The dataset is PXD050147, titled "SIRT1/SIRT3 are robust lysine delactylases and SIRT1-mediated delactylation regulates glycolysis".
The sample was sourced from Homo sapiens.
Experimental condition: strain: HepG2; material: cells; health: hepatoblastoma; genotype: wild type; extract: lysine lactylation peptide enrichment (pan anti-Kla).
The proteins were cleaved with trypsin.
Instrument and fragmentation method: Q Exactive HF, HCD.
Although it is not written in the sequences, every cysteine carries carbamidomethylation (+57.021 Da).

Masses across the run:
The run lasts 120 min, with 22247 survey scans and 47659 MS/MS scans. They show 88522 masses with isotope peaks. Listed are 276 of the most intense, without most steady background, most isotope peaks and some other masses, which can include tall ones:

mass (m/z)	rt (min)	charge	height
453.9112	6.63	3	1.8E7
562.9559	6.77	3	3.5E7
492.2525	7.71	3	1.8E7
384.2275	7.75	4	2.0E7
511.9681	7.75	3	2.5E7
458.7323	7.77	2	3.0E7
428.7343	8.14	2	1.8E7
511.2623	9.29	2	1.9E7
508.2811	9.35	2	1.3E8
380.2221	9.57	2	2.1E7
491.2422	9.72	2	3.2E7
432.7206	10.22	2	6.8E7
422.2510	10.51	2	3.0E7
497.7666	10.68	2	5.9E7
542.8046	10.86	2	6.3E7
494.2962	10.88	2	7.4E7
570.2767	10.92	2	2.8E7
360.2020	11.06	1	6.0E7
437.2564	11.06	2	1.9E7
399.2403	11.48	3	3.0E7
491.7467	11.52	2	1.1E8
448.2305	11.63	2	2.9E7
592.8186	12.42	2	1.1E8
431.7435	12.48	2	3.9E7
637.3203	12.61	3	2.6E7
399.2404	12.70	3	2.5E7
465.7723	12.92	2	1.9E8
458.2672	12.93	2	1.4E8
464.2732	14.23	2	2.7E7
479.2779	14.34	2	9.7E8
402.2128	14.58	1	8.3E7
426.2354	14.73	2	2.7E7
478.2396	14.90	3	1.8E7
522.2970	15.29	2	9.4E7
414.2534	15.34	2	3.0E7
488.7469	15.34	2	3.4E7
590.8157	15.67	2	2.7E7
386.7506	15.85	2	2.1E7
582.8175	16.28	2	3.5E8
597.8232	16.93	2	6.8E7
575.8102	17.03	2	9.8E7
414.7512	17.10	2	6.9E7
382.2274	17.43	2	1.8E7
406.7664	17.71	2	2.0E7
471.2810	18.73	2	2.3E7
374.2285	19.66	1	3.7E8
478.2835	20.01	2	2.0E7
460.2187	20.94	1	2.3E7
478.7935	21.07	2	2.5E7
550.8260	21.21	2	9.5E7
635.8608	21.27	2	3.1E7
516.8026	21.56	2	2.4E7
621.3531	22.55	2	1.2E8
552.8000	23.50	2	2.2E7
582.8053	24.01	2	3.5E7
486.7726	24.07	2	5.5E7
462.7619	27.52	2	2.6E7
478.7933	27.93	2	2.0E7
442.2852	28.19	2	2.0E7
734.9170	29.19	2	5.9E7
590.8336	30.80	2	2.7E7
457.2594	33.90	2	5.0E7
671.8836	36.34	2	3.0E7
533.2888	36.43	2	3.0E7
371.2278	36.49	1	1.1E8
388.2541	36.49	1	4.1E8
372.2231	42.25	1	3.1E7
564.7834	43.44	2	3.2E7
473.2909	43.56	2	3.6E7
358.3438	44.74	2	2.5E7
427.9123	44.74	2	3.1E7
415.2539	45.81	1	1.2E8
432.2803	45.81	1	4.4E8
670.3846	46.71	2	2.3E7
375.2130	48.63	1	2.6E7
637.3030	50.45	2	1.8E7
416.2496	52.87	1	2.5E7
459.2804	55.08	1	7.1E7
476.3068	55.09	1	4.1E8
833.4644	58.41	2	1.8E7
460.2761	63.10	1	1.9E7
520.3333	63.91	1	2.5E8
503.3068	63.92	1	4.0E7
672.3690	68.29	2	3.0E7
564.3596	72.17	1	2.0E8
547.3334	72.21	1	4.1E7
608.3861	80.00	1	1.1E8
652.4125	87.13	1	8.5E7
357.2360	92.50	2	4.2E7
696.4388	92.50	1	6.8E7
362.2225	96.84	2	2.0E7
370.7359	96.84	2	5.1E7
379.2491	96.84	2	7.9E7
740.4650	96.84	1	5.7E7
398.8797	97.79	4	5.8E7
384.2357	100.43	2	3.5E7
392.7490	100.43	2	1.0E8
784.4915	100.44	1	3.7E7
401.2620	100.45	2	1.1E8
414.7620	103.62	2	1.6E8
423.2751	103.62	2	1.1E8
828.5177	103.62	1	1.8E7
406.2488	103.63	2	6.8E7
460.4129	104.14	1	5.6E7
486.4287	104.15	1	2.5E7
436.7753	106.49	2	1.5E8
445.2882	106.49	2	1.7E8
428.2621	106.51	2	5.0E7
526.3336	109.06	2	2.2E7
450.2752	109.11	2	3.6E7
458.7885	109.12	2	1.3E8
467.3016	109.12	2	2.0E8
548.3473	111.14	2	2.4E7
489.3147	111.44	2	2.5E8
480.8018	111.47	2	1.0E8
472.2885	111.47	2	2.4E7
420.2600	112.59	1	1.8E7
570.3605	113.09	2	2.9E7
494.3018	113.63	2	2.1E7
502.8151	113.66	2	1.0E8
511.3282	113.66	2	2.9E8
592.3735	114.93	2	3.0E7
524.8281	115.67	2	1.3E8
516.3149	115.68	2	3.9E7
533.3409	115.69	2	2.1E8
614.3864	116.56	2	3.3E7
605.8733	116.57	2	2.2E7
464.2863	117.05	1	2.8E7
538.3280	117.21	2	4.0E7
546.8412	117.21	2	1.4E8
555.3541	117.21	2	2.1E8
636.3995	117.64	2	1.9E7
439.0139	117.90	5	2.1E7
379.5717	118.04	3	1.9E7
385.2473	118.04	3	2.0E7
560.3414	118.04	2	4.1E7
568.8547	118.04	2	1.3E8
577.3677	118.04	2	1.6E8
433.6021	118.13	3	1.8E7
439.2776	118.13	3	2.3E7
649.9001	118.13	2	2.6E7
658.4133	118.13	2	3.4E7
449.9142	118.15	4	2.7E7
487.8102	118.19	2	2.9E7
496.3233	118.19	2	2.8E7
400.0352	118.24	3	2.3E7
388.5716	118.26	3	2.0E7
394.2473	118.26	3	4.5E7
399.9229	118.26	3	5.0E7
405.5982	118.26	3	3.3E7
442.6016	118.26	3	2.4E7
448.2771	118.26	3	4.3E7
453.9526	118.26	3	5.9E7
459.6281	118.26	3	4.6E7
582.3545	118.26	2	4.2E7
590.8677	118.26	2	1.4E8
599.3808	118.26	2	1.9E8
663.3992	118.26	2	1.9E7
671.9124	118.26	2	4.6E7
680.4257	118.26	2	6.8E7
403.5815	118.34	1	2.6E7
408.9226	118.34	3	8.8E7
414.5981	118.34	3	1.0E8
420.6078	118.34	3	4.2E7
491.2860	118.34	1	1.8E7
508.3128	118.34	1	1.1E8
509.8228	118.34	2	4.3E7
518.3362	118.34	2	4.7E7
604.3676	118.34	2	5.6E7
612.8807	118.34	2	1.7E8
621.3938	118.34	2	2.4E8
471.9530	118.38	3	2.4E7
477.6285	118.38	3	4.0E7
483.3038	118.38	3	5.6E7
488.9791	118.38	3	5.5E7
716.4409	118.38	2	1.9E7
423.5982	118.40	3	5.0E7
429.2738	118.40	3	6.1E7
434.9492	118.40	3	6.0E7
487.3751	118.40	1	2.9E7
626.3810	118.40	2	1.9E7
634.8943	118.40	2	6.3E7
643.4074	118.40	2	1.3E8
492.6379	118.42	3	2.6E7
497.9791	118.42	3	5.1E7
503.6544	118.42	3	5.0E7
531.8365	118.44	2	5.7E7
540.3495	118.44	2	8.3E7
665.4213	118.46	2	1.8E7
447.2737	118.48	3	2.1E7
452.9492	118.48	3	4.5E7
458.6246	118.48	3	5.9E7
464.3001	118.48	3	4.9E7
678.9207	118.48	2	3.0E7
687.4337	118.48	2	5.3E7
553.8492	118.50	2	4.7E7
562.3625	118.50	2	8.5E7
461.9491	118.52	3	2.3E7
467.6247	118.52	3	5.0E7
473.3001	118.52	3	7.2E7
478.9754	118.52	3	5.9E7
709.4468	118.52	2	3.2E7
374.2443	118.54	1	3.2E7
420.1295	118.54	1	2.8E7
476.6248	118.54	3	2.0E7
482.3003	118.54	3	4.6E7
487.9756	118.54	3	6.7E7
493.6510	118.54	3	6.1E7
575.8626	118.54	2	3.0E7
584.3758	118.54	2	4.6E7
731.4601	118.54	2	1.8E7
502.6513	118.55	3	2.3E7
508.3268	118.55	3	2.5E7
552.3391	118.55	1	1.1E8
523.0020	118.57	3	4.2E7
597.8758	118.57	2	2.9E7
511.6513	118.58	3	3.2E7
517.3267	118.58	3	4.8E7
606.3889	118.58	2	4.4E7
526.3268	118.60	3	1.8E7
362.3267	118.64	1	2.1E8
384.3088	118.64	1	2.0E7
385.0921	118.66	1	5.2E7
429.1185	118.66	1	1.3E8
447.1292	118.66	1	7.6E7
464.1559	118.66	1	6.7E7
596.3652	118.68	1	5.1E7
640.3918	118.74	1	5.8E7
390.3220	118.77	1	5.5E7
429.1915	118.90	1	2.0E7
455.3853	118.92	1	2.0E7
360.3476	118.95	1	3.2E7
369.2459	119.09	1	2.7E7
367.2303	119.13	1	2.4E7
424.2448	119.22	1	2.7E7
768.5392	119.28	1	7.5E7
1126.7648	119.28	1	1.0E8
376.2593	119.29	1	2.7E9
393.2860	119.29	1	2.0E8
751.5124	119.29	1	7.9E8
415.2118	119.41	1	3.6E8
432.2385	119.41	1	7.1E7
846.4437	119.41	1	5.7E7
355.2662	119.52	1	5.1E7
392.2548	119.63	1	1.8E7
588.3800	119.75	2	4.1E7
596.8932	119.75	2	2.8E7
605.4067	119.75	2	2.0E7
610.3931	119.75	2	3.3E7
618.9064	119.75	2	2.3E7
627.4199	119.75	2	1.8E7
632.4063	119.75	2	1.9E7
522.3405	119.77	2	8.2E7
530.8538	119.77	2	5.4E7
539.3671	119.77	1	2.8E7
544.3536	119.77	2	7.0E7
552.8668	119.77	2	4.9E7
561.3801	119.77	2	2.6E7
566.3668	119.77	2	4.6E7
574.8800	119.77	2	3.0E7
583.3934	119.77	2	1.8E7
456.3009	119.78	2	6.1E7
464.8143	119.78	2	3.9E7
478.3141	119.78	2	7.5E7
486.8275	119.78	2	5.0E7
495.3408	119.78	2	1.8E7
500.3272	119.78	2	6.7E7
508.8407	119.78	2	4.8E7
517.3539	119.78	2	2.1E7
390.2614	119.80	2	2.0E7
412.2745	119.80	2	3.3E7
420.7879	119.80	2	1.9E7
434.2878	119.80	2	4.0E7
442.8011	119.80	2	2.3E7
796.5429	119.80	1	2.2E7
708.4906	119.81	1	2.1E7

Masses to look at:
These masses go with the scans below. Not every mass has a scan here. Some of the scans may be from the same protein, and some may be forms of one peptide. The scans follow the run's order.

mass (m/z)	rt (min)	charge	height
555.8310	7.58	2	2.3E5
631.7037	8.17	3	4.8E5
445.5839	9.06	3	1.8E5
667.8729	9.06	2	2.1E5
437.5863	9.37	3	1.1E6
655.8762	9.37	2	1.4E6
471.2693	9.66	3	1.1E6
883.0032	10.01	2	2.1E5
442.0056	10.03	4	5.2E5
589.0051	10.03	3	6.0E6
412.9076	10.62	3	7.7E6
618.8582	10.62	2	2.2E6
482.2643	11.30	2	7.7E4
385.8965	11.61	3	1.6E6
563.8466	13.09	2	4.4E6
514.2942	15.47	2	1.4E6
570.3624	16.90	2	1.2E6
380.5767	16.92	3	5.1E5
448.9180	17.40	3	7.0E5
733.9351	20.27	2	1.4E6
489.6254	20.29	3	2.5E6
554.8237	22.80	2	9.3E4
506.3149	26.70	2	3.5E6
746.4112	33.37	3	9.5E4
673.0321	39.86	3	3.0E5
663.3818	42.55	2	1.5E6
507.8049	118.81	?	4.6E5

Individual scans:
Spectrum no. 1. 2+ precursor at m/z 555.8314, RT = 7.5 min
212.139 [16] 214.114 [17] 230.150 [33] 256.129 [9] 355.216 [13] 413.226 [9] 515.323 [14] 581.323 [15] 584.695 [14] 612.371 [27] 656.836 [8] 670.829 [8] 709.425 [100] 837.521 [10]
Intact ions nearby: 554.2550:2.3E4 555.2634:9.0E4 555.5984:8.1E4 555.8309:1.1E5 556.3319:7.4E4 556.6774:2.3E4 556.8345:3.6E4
Peptide: ATTKPPPAK[Lactyl]K
Chance of being right: 0.35
From: Nucleolar and coiled-body phosphoprotein 1 (NOLC1, Q14978), if the peptide is right
Peak annotations: 709.425 y6; 230.150 TK internal; 612.371 y5; 212.139 TK-H2O internal; 515.323 y4; 355.216 y6++; 837.521 y7; 256.129 b3-H2O

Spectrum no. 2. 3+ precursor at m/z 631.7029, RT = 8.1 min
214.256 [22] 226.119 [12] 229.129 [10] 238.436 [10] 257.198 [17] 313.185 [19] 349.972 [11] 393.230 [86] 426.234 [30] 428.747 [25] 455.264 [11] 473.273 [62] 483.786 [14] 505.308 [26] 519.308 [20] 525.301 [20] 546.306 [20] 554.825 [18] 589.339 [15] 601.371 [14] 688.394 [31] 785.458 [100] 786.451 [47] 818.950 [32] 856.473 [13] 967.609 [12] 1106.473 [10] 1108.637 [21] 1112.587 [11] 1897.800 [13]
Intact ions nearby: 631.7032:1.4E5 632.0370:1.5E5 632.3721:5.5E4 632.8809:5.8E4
Peptide: KKPQK[Lactyl]VAGGAAPSKPASAK
Chance of being right: 0.35
From: Nucleolar and coiled-body phosphoprotein 1 (NOLC1, Q14978), if the peptide is right
Peak annotations: 785.458 y8; 393.230 y8++; 473.273 y5; 786.451 b16-NH3++; 818.950 y17++; 688.394 y7; 426.234 PQK[Lactyl] internal; 428.747 y9++; 1108.637 b11; 546.306 b11-NH3++; 525.301 PQK[Lactyl]V internal; 519.308 b10++; 313.185 PSK internal; 554.825 b11++; 257.198 b2; 483.786 b9++; 601.371 y6; 856.473 y9; 226.119 PQ internal; 455.264 y5-H2O; 1112.587 y13

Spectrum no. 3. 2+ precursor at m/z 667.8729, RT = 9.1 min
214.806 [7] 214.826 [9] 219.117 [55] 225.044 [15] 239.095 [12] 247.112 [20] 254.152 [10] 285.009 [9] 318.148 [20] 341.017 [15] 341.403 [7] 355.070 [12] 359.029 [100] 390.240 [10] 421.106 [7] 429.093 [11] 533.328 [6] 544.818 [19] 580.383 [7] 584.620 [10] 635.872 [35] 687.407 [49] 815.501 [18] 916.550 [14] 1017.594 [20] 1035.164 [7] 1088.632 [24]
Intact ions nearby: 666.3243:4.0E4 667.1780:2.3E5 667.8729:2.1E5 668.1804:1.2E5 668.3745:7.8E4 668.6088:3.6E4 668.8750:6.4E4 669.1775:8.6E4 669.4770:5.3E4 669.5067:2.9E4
Peptide: M[Oxidation]VATTKPK[Lactyl]ATAK
Chance of being right: 0.85
From: Nucleolar and coiled-body phosphoprotein 1 (NOLC1, Q14978)
Peak annotations: 219.117 a2; 687.407 y6; 635.872 parent-CH4SO++; 1088.632 y10; 318.148 b3; 1017.594 y9; 247.112 b2; 544.818 y10++; 815.501 y7; 916.550 y8; 390.240 y4; 254.152 b3-CH4SO

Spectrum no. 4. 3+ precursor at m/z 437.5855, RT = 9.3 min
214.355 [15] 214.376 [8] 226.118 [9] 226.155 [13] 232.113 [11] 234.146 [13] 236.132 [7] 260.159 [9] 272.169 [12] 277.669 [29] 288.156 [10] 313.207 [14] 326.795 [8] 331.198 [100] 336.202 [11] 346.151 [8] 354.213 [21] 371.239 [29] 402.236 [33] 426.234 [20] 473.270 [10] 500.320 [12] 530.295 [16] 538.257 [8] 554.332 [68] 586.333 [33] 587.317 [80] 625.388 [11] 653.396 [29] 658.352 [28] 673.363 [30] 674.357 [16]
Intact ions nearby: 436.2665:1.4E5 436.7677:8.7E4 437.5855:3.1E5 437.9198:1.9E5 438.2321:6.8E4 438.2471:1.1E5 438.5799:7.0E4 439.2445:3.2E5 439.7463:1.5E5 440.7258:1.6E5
Peptide: KPQK[Lactyl]VAGGAAPSK
Chance of being right: 0.85
Could also be: K[Lactyl]PQKVAGGAAPSK (0.05)
Positional isomers that this scan does not fully resolve.
From: Nucleolar and coiled-body phosphoprotein 1 (NOLC1, Q14978)
Peak annotations under the best match: 331.198 y3; 587.317 y7; 554.332 b4; 402.236 y4; 653.396 b5; 277.669 b4++; 658.352 y8; 354.213 b3; 426.234 PQK[Lactyl] internal; 530.295 y6; 226.155 b2; 234.146 y2; 336.202 b3-H2O; 473.270 y5; 226.118 PQ internal

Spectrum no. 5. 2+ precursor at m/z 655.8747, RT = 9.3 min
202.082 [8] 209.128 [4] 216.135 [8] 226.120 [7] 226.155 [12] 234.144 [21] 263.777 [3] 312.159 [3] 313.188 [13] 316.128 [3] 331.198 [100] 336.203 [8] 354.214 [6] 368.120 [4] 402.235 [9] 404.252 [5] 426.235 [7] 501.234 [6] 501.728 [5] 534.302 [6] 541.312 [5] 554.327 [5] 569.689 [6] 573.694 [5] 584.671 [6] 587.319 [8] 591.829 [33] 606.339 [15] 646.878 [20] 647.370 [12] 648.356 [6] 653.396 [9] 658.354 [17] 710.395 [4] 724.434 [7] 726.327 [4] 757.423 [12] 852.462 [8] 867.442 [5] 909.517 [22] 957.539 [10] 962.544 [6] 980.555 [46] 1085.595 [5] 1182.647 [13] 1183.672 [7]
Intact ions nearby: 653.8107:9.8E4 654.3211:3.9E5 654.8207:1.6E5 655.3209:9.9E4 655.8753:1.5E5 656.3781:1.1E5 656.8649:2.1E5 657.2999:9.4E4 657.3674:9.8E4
The same neutral mass as scan 4, at another charge and at about the same time. Recurring here: that scan's b3, b4, b5, y2, y3, y4, y7 and y8.
Peptide: KPQK[Lactyl]VAGGAAPSK
Chance of being right: 0.90
From: Nucleolar and coiled-body phosphoprotein 1 (NOLC1, Q14978)
Peak annotations: 331.198 y3; 980.555 b10; 591.829 y12++; 909.517 b9; 234.144 y2; 658.354 y8; 313.188 y3-H2O; 1182.647 y12; 757.423 y9; 647.370 parent-NH3++; 226.155 b2; 957.539 y10; 653.396 b5; 402.235 y4; 336.203 b3-H2O; 587.319 y7; 216.135 y2-H2O; 426.235 PQK[Lactyl] internal; 226.120 PQ internal; 724.434 b6; 534.302 y11-H2O++; 354.214 b3; 962.544 b10-H2O; 554.327 b4; 1085.595 y11; 209.128 b2-NH3

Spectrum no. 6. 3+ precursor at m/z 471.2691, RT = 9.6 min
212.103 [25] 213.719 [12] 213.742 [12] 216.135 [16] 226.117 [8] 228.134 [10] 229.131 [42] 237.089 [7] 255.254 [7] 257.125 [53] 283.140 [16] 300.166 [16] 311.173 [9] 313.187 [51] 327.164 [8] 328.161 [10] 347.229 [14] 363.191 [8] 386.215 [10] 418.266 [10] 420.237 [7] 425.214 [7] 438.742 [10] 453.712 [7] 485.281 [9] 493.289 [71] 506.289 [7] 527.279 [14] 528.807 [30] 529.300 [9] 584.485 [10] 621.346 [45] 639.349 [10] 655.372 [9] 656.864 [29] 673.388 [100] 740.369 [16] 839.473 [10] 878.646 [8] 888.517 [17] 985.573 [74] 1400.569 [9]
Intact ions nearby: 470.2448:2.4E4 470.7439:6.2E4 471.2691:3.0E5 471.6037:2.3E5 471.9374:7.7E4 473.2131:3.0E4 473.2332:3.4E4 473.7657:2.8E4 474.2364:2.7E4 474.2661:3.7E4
Peptide: VAGGAAPSKPASAK[Lactyl]K
Chance of being right: 0.75
From: Nucleolar and coiled-body phosphoprotein 1 (NOLC1, Q14978), if the peptide is right
Peak annotations: 673.388 y6; 985.573 y9; 493.289 y9++; 257.125 AGGA internal; 313.187 PSK internal; 621.346 y13++; 528.807 y10++; 656.864 y14++; 888.517 y8; 216.135 SK internal; 527.279 PASAK[Lactyl] internal; 347.229 y2; 228.134 b3; 418.266 y3; 655.372 y6-H2O; 327.164 AAPS internal

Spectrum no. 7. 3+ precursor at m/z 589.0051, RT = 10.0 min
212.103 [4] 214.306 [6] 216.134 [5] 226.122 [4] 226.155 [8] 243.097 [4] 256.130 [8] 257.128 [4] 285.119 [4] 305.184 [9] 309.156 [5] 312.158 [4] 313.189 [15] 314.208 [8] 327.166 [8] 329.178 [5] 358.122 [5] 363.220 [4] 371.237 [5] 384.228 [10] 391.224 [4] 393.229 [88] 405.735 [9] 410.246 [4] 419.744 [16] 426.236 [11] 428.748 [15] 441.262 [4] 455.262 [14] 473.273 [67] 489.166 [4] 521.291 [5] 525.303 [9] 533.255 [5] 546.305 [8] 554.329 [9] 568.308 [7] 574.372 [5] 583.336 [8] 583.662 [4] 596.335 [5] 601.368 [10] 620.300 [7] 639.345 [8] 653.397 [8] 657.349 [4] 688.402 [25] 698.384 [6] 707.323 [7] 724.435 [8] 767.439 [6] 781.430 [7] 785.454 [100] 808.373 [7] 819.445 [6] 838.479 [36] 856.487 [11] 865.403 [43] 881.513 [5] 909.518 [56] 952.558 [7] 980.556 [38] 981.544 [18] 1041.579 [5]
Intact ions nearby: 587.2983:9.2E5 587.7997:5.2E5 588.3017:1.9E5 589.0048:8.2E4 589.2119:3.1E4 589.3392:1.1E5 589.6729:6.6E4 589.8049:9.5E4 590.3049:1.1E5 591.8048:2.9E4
Compared with scan 5, this peptide measures about 454.26 Da heavier. The peaks in common include that scan's b4, b5, b6, b9 and b10. Moved by the same mass: that scan's y2 to 688.402 (y7 here), y3 to 785.454 (y8 here), y4 to 856.487 (y9 here), y7 to 1041.579 (y12 here).
Peptide: K[Lactyl]PQKVAGGAAPSKPASAK
Chance of being right: 0.80
Could also be: KPQK[Lactyl]VAGGAAPSKPASAK (0.05)
Positional isomers that this scan does not fully resolve.
From: Nucleolar and coiled-body phosphoprotein 1 (NOLC1, Q14978)
Peak annotations under the best match: 785.454 y8; 393.229 y8++; 473.273 y5; 909.518 b9; 980.556 b10; 838.479 b8; 688.402 y7; 419.744 b8++; 313.189 PSK internal; 428.748 y9++; 455.262 b9++; 426.236 b3; 856.487 y9; 601.368 y6; 384.228 y8-H2O++; 305.184 y3; 554.329 b4; 653.397 b5; 583.336 parent-NH3+++; 327.166 AAPS internal; 724.435 b6; 226.155 KP internal; 256.130 APS internal; 568.308 PSKPAS internal; 952.558 a10; 767.439 y8-H2O; 1041.579 y12; 521.291 y12++; 216.134 SK internal; 257.128 AGGA internal

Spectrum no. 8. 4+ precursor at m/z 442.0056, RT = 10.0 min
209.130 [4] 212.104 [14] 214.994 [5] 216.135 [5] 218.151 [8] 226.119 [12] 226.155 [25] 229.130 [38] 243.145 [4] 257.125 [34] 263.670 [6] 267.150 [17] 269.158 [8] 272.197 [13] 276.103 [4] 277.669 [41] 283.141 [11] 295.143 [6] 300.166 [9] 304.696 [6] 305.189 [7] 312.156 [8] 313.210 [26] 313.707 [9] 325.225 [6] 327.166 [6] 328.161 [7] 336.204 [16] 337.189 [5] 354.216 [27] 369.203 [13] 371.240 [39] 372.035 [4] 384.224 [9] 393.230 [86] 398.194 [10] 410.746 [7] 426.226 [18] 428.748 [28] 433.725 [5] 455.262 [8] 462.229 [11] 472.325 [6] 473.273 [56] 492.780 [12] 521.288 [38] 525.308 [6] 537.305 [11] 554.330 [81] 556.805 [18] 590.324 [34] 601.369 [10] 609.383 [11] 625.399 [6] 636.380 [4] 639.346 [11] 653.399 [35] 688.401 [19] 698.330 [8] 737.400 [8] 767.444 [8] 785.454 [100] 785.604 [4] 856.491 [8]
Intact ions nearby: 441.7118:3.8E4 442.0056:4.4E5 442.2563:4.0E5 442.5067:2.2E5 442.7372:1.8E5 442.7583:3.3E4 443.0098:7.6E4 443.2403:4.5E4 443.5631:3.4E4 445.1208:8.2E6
Compared with scan 5, the neutral mass is about 454.26 Da heavier. Recurring here: that scan's b2, b3, b4 and b5. Moved by the same mass: scan 5's y2 to 688.401 (y7 here), y3 to 785.454 (y8 here), y4 to 856.491 (y9 here).
Peptide: KPQK[Lactyl]VAGGAAPSKPASAK
Chance of being right: 0.90
From: Nucleolar and coiled-body phosphoprotein 1 (NOLC1, Q14978)
Peak annotations: 785.454 y8; 393.230 y8++; 554.330 b4; 473.273 y5; 277.669 b4++; 521.288 y12++; 653.399 b5; 257.125 AGGA internal; 428.748 y9++; 354.216 b3; 226.155 b2; 688.401 y7; 556.805 y13++; 336.204 b3-H2O; 226.119 PQ internal; 492.780 y11++; 537.305 b4-NH3; 601.369 y6; 384.224 y8-H2O++; 856.491 y9; 269.158 b4-NH3++; 218.151 y2; 455.262 b9++; 767.444 y8-H2O; 327.166 AAPS internal; 525.308 PQK[Lactyl]V internal; 337.189 b3-NH3; 216.135 SK internal; 636.380 b5-NH3; 209.130 b2-NH3

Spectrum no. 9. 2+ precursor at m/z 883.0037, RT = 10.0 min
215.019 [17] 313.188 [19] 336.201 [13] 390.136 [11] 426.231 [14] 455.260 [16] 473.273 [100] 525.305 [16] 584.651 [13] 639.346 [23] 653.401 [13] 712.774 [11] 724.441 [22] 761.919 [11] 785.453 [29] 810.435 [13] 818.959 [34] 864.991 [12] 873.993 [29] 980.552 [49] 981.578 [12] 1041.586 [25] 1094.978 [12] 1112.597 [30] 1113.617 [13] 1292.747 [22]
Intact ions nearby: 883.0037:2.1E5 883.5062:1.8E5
Peptide: KPQK[Lactyl]VAGGAAPSKPASAK
Chance of being right: 0.30
From: Nucleolar and coiled-body phosphoprotein 1 (NOLC1, Q14978), if the peptide is right
Peak annotations: 473.273 y5; 980.552 b10; 818.959 y17++; 1112.597 y13; 785.453 y8; 873.993 parent-H2O++; 1041.586 y12; 1292.747 b13; 724.441 b6; 313.188 PSK internal; 525.305 PQK[Lactyl]V internal; 455.260 b9++; 810.435 y17-NH3++; 336.201 b3-H2O; 653.401 b5; 761.919 y16-NH3++

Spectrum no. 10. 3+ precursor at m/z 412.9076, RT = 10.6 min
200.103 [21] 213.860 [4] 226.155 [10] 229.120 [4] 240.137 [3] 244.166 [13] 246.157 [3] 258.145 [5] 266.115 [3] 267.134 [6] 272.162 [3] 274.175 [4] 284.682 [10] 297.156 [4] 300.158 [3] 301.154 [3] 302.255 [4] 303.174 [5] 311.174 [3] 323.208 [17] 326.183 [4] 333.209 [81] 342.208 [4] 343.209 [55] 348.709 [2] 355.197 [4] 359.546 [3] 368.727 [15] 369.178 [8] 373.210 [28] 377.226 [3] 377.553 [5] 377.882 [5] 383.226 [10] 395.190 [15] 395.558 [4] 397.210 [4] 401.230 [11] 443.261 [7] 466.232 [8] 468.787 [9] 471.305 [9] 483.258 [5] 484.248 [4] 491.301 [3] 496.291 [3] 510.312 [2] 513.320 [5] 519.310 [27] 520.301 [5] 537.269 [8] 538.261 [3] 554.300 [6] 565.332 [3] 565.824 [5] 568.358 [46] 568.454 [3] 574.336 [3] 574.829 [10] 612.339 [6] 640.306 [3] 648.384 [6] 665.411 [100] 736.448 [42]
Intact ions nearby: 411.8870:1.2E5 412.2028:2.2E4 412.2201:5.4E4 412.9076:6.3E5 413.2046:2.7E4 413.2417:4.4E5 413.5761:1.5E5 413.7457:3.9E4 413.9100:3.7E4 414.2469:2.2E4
Peptide: AQTK[Lactyl]APPKPAR
Chance of being right: 0.90
From: Nucleolar and coiled-body phosphoprotein 1 (NOLC1, Q14978)
Peak annotations: 665.411 y6; 333.209 y6++; 343.209 y3; 568.358 y5; 736.448 y7; 373.210 TK[Lactyl]A internal; 519.310 y9++; 200.103 b2; 323.208 PPK internal; 368.727 y7++; 244.166 K[Lactyl]A-CO internal; 226.155 PK internal; 574.829 y10-NH3++; 284.682 y5++; 471.305 y4; 468.787 y8++; 554.300 b5-H2O; 648.384 y6-NH3; 483.258 b4-H2O; 355.197 TK[Lactyl]A-H2O internal; 326.183 y3-NH3; 272.162 K[Lactyl]A internal; 301.154 b3; 246.157 y2; 574.336 y10-H2O++; 491.301 PPKPA internal

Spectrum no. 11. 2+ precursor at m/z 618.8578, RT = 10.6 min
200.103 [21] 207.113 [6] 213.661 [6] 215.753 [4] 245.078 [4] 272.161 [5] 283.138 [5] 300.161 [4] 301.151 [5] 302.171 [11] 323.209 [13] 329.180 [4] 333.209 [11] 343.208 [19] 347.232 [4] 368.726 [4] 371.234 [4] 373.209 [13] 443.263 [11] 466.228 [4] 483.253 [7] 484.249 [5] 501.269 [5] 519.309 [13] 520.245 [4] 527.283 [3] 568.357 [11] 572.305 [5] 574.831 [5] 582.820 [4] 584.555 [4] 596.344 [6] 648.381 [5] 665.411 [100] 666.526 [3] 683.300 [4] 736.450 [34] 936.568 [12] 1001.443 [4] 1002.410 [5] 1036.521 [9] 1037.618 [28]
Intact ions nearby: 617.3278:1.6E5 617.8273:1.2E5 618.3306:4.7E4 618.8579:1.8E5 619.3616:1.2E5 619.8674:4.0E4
Same neutral mass as scan 10, in a different charge state and at about the same time. The peaks in common include that scan's b3, y3, y5, y6, y6++, y7, y7++ and y9++.
Peptide: AQTK[Lactyl]APPKPAR
Chance of being right: 0.90
From: Nucleolar and coiled-body phosphoprotein 1 (NOLC1, Q14978)
Peak annotations: 665.411 y6; 736.450 y7; 1037.618 y9; 200.103 b2; 343.208 y3; 373.209 TK[Lactyl]A internal; 519.309 y9++; 323.209 PPK internal; 936.568 y8; 568.357 y5; 333.209 y6++; 302.171 TK[Lactyl] internal; 483.253 b4-H2O; 574.831 y10-NH3++; 283.138 b3-H2O; 301.151 b3; 572.305 b5; 648.381 y6-NH3; 272.161 K[Lactyl]A internal; 501.269 b4; 368.726 y7++

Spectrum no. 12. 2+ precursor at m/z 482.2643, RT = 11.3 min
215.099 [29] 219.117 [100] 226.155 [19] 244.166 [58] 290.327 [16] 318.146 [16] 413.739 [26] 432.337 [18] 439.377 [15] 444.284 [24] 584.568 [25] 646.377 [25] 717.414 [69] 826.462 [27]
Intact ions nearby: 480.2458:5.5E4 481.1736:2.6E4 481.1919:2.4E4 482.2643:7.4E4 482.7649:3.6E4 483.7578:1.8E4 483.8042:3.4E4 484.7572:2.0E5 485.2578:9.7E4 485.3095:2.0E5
Relative to scan 3, the neutral mass is about 371.22 Da lighter. Shared peaks include scan 3's b3. Shifted by that mass: that scan's y7 to 444.284 (y3 here), y9 to 646.377 (y5 here), y10 to 717.414 (y6 here).
Peptide: M[Oxidation]VATTK[Lactyl]PK
Chance of being right: 0.90
From: Nucleolar and coiled-body phosphoprotein 1 (NOLC1, Q14978)
Peak annotations: 219.117 a2; 717.414 y6; 244.166 y2; 646.377 y5; 444.284 y3; 226.155 y2-H2O; 318.146 b3

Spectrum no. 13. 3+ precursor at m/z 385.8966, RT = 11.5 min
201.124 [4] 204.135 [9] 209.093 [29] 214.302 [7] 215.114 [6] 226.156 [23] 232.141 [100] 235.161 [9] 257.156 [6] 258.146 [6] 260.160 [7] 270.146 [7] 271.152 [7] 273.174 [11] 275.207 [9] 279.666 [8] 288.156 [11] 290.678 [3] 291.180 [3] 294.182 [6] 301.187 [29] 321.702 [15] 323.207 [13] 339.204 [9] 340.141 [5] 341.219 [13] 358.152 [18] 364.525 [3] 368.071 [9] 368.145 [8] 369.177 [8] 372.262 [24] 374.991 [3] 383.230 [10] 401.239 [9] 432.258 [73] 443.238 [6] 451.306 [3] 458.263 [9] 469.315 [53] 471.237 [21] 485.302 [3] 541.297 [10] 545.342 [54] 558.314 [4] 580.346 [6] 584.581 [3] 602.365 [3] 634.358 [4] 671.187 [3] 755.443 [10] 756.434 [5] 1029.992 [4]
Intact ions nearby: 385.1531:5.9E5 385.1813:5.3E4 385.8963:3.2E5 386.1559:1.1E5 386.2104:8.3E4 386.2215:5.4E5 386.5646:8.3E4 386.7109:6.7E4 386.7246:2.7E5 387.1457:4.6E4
Peptide: K[Lactyl]SLGTQPPKK
Chance of being right: 0.75
From: Nucleolar and coiled-body phosphoprotein 1 (NOLC1, Q14978), if the peptide is right
Peak annotations: 469.315 y4; 372.262 y3; 323.207 PPK internal; 288.156 b2; 755.443 y7; 541.297 b5-H2O; 383.230 b3-H2O; 275.207 y2; 235.161 y4++; 458.263 b4; 401.239 b3; 260.160 a2; 271.152 b5-H2O++; 270.146 b2-H2O; 580.346 y5-NH3; 258.146 SLG internal; 201.124 b3++; 451.306 y4-H2O; 290.678 y5-NH3++

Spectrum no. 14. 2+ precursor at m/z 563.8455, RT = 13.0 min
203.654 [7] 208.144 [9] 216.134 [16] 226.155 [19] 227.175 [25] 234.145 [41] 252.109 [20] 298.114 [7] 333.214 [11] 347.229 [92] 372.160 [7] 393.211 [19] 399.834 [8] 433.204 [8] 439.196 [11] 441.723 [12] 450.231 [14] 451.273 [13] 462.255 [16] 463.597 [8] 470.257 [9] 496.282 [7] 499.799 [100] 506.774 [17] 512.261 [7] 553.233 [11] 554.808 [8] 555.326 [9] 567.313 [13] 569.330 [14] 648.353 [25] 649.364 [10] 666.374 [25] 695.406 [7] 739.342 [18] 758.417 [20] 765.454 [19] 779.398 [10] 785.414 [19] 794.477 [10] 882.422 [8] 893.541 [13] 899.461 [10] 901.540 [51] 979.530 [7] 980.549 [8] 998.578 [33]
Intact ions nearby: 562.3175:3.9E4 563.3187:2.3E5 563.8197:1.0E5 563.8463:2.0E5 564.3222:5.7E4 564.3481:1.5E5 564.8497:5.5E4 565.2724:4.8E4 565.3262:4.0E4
Peptide: KPPTK[Lactyl]AVVSK
Chance of being right: 0.65
From: Nucleolar and coiled-body phosphoprotein 1 (NOLC1, Q14978), if the peptide is right
Peak annotations: 499.799 y9++; 901.540 y8; 234.145 y2; 998.578 y9; 226.155 b2; 216.134 y2-H2O; 569.330 PTK[Lactyl]AV internal; 893.541 b8; 567.313 PPTK[Lactyl]A internal; 451.273 y8++; 333.214 y3; 794.477 b7; 208.144 b2-H2O; 555.326 parent-NH3++; 695.406 b6

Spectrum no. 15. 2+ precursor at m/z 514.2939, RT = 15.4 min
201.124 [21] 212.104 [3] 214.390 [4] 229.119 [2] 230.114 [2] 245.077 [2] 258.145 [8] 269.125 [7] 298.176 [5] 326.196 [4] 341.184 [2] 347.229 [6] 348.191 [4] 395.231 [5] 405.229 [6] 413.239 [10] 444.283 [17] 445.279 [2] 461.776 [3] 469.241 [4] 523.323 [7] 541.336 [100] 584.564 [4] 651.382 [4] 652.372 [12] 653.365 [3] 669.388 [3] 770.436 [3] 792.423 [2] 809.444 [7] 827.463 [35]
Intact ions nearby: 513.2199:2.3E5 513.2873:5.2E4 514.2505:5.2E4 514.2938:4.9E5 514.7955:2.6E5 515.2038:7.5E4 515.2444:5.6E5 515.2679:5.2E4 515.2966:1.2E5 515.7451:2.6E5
Peptide: SLGTQPPK[Lactyl]K
Chance of being right: 0.90
From: Nucleolar and coiled-body phosphoprotein 1 (NOLC1, Q14978)
Peak annotations: 541.336 y4; 827.463 y7; 201.124 b2; 444.283 y3; 652.372 y5-NH3; 258.145 b3; 809.444 y7-H2O; 523.323 y4-H2O; 405.229 y7-H2O++; 347.229 y2; 298.176 PK[Lactyl] internal; 395.231 PPK[Lactyl] internal; 469.241 b5-H2O; 212.104 TQ-H2O internal; 669.388 y5; 770.436 y6; 461.776 y8-H2O++; 341.184 b4-H2O; 230.114 TQ internal

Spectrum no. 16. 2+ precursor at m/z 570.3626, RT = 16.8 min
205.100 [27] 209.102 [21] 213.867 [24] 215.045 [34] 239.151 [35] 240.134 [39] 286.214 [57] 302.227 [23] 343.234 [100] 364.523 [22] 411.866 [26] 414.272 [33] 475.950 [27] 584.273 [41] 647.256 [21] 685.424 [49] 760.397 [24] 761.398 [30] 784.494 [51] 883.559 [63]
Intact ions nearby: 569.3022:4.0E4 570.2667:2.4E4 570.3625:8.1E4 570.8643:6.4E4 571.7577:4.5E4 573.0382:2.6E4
Peptide: KQVVAK[Lactyl]APVK
Chance of being right: 0.90
From: Nucleolar and coiled-body phosphoprotein 1 (NOLC1, Q14978)
Peak annotations: 343.234 y3; 883.559 y8; 784.494 y7; 685.424 y6; 240.134 b2-NH3; 239.151 b2-H2O; 414.272 y4

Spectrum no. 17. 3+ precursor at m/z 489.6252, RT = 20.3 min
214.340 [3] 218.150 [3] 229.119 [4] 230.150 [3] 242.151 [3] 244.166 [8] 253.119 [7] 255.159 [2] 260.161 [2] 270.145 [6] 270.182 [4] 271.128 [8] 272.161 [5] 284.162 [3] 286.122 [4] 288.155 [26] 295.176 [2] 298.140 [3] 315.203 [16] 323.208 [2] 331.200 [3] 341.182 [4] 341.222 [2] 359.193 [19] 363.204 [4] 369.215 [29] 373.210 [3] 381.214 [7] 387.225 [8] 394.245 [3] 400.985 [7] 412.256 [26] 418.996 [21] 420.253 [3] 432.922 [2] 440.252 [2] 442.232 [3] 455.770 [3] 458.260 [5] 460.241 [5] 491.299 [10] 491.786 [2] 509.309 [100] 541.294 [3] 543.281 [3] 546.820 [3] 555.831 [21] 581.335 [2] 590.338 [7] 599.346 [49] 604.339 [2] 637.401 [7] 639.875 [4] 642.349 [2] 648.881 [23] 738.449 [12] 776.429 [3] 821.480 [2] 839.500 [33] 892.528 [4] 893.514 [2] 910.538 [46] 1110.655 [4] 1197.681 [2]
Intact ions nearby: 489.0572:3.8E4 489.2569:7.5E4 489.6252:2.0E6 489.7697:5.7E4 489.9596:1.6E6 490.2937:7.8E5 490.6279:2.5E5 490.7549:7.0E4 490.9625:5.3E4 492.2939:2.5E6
Peptide: AVVSK[Lactyl]ATTKPPPAK
Chance of being right: 0.90
From: Nucleolar and coiled-body phosphoprotein 1 (NOLC1, Q14978)
Peak annotations: 509.309 y5; 599.346 y11++; 910.538 y9; 839.500 y8; 369.215 VSK[Lactyl]-H2O internal; 288.155 SK[Lactyl] internal; 412.256 y4; 648.881 y12++; 555.831 y10++; 359.193 SK[Lactyl]A internal; 315.203 y3; 738.449 y7; 387.225 VSK[Lactyl] internal; 244.166 K[Lactyl]A-CO internal; 637.401 y6; 590.338 y11-H2O++; 270.145 SK[Lactyl]-H2O internal; 460.241 SK[Lactyl]AT internal; 458.260 VSK[Lactyl]A internal; 272.161 K[Lactyl]A internal; 892.528 y9-H2O; 639.875 y12-H2O++; 363.204 PPPA internal; 341.182 SK[Lactyl]A-H2O internal; 270.182 b3; 1110.655 y10; 230.150 TK internal; 546.820 y10-H2O++; 218.150 y2; 331.200 TTK internal; 455.770 y9++; 373.210 K[Lactyl]AT internal; 394.245 y4-H2O; 420.253 y8++; 260.161 SK[Lactyl]-CO internal; 432.922 y12+++; 255.159 y5++; 893.514 y9-NH3; 1197.681 y11; 323.208 KPP internal

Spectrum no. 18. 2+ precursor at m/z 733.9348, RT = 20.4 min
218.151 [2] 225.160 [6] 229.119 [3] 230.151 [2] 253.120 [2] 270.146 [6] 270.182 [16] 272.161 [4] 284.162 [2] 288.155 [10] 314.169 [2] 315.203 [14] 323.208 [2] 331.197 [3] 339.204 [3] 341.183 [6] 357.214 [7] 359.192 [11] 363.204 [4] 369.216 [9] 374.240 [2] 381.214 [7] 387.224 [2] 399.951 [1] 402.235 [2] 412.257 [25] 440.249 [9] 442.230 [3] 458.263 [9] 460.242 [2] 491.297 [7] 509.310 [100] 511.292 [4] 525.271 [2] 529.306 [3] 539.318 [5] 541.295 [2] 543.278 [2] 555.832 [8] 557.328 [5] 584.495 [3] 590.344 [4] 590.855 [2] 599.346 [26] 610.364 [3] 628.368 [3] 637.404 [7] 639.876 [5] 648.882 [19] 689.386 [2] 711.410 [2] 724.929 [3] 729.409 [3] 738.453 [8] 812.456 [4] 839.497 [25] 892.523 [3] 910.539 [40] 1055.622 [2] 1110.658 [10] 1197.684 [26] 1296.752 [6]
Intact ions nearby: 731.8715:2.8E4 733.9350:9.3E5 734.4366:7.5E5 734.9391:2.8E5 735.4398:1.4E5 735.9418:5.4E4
Same neutral mass as scan 17, in a different charge state and at about the same time. Shared peaks include that scan's y7, y8, y9, y10, y10++, y11, y11++ and y12++.
Peptide: AVVSK[Lactyl]ATTKPPPAK
Chance of being right: 0.90
From: Nucleolar and coiled-body phosphoprotein 1 (NOLC1, Q14978)
Peak annotations: 509.310 y5; 910.539 y9; 1197.684 y11; 599.346 y11++; 412.257 y4; 839.497 y8; 648.882 y12++; 270.182 b3; 315.203 y3; 359.192 SK[Lactyl]A internal; 1110.658 y10; 288.155 SK[Lactyl] internal; 369.216 VSK[Lactyl]-H2O internal; 458.263 VSK[Lactyl]A internal; 555.832 y10++; 738.453 y7; 637.404 y6; 357.214 b4; 1296.752 y12; 270.146 SK[Lactyl]-H2O internal; 341.183 SK[Lactyl]A-H2O internal; 557.328 b5; 639.876 y12-H2O++; 539.318 b5-H2O; 590.344 y11-H2O++; 272.161 K[Lactyl]A internal; 363.204 PPPA internal; 812.456 b8-H2O; 339.204 b4-H2O; 628.368 b6; 724.929 parent-H2O++; 892.523 y9-H2O; 729.409 b7; 610.364 b6-H2O; 331.197 TTK internal; 460.242 SK[Lactyl]AT internal; 711.410 b7-H2O; 1055.622 b10; 387.224 VSK[Lactyl] internal; 230.151 TK internal; 323.208 KPP internal; 402.235 ATTK internal; 218.151 y2

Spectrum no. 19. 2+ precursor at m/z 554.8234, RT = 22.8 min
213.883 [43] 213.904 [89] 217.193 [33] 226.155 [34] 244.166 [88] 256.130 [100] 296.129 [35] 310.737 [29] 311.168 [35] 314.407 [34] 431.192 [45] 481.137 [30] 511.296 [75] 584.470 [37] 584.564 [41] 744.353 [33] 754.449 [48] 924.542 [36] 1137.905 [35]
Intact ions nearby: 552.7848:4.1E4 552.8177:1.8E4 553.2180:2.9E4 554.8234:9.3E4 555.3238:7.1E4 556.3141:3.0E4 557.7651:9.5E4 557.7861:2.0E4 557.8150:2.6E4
Peptide: SPAVK[Lactyl]PAAAPK
Chance of being right: 0.90
From: Nucleolar and coiled-body phosphoprotein 1 (NOLC1, Q14978)
Peak annotations: 256.130 b3; 244.166 y2; 754.449 y7; 924.542 y9; 226.155 y2-H2O

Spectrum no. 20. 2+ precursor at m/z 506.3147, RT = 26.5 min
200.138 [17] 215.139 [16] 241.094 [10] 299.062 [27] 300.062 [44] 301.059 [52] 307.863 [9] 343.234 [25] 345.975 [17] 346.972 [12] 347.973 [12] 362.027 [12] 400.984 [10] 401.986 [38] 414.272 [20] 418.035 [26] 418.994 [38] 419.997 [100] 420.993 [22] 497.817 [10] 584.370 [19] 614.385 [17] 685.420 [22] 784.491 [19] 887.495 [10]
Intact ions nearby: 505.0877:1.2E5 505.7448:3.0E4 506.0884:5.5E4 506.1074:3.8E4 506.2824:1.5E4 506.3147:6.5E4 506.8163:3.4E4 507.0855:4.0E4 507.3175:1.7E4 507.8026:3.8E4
Relative to scan 16, this peptide measures about 128.10 Da lighter. Shared peaks include scan 16's y3, y4, y6 and y7.
Peptide: QVVAK[Lactyl]APVK
Chance of being right: 0.90
From: Nucleolar and coiled-body phosphoprotein 1 (NOLC1, Q14978)
Peak annotations: 343.234 y3; 685.420 y6; 414.272 y4; 784.491 y7; 614.385 y5; 200.138 a2

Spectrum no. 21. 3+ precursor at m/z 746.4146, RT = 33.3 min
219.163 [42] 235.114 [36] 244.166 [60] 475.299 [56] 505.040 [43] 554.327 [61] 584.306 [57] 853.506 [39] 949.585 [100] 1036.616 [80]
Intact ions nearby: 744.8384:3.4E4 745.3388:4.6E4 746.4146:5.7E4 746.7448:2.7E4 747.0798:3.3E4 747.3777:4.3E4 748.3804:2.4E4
Peptide: NSSNKPAVTTK[Lactyl]SPAVKPAAAPK at M+1
Chance of being right: 0.20
Could also be: N[Deamidated]SSNKPAVTTK[Lactyl]SPAVKPAAAPK (0.10); NSSN[Deamidated]KPAVTTK[Lactyl]SPAVKPAAAPK (0.05)
Deamidation and a 13C precursor both add about 1 Da.
From: Nucleolar and coiled-body phosphoprotein 1 (NOLC1, Q14978), if the peptide is right
Peak annotations under the best match: 949.585 y10; 1036.616 y11; 554.327 y6; 244.166 y2; 475.299 y10++; 853.506 y17++

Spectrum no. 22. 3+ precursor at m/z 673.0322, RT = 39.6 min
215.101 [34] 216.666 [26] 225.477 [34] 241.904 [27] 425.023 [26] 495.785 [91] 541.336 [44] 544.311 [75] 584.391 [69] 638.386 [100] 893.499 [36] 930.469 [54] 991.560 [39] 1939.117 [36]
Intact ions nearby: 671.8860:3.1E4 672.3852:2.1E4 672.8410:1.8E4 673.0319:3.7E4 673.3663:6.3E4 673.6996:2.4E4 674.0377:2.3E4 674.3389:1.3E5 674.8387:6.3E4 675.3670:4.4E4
Peptide: NKPGPYSSVPPPSAPPPK[Lactyl]K
Chance of being right: 0.25
Could also be: NKPGPYSSVPPPSAPPPKK[Lactyl] (0.10)
Positional isomers that this scan does not fully resolve.
From: Nucleolar and coiled-body phosphoprotein 1 (NOLC1, Q14978), if the peptide is right
Peak annotations under the best match: 638.386 y5; 495.785 y9++; 544.311 y10++; 930.469 b9; 541.336 y4; 893.499 y8

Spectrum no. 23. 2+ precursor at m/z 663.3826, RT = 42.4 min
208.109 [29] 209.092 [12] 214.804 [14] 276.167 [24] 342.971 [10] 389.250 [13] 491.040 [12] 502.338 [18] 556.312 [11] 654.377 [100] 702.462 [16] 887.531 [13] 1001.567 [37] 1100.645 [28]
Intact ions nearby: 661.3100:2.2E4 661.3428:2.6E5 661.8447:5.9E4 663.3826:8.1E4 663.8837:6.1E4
Peptide: QPVGGGQK[Lactyl]LLTR
Chance of being right: 0.90
From: Nucleolar and coiled-body phosphoprotein 1 (NOLC1, Q14978)
Peak annotations: 654.377 parent-H2O++; 1001.567 y9; 208.109 b2-H2O; 1100.645 y10; 276.167 y2; 502.338 y4; 702.462 y5; 887.531 y7; 389.250 y3; 209.092 b2-NH3

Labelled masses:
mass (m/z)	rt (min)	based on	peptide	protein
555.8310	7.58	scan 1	ATTKPPPAK[Lactyl]K (only a guess)	NOLC1, if the peptide is right
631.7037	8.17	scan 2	KKPQK[Lactyl]VAGGAAPSKPASAK (only a guess)	NOLC1, if the peptide is right
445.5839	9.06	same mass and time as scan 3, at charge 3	M[Oxidation]VATTKPK[Lactyl]ATAK	NOLC1
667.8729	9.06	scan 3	M[Oxidation]VATTKPK[Lactyl]ATAK	NOLC1
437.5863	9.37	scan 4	KPQK[Lactyl]VAGGAAPSK (site uncertain)	NOLC1
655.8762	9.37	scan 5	KPQK[Lactyl]VAGGAAPSK	NOLC1
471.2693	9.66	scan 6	VAGGAAPSKPASAK[Lactyl]K (uncertain)	NOLC1, if the peptide is right
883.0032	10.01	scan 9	KPQK[Lactyl]VAGGAAPSKPASAK (only a guess)	NOLC1, if the peptide is right
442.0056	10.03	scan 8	KPQK[Lactyl]VAGGAAPSKPASAK	NOLC1
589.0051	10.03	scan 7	K[Lactyl]PQKVAGGAAPSKPASAK (site uncertain)	NOLC1
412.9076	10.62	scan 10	AQTK[Lactyl]APPKPAR	NOLC1
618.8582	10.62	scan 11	AQTK[Lactyl]APPKPAR	NOLC1
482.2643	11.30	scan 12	M[Oxidation]VATTK[Lactyl]PK	NOLC1
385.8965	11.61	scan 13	K[Lactyl]SLGTQPPKK (uncertain)	NOLC1, if the peptide is right
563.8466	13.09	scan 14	KPPTK[Lactyl]AVVSK (uncertain)	NOLC1, if the peptide is right
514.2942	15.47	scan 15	SLGTQPPK[Lactyl]K	NOLC1
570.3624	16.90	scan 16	KQVVAK[Lactyl]APVK	NOLC1
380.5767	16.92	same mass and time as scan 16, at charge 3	KQVVAK[Lactyl]APVK	NOLC1
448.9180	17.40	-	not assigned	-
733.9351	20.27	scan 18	AVVSK[Lactyl]ATTKPPPAK	NOLC1
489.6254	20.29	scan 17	AVVSK[Lactyl]ATTKPPPAK	NOLC1
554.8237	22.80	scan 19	SPAVK[Lactyl]PAAAPK	NOLC1
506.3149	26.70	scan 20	QVVAK[Lactyl]APVK	NOLC1
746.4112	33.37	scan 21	NSSNKPAVTTK[Lactyl]SPAVKPAAAPK at M+1 (only a guess)	NOLC1, if the peptide is right
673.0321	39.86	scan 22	NKPGPYSSVPPPSAPPPK[Lactyl]K (only a guess)	NOLC1, if the peptide is right
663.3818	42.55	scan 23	QPVGGGQK[Lactyl]LLTR	NOLC1
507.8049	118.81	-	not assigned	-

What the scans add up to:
- Scans 3, 4, 5, 7, 8, 10, 11, 12, 15, 16, 17, 18, 19, 20 and 23: 11 peptides of Nucleolar and coiled-body phosphoprotein 1 (NOLC1, Q14978). These scans cover residues 194-204, 246-255, 303-311, 343-356, 397-419, 441-452 and 493-510 of its 699 residues. Scans 1, 2, 6, 9, 13, 14, 21 and 22 may belong here too.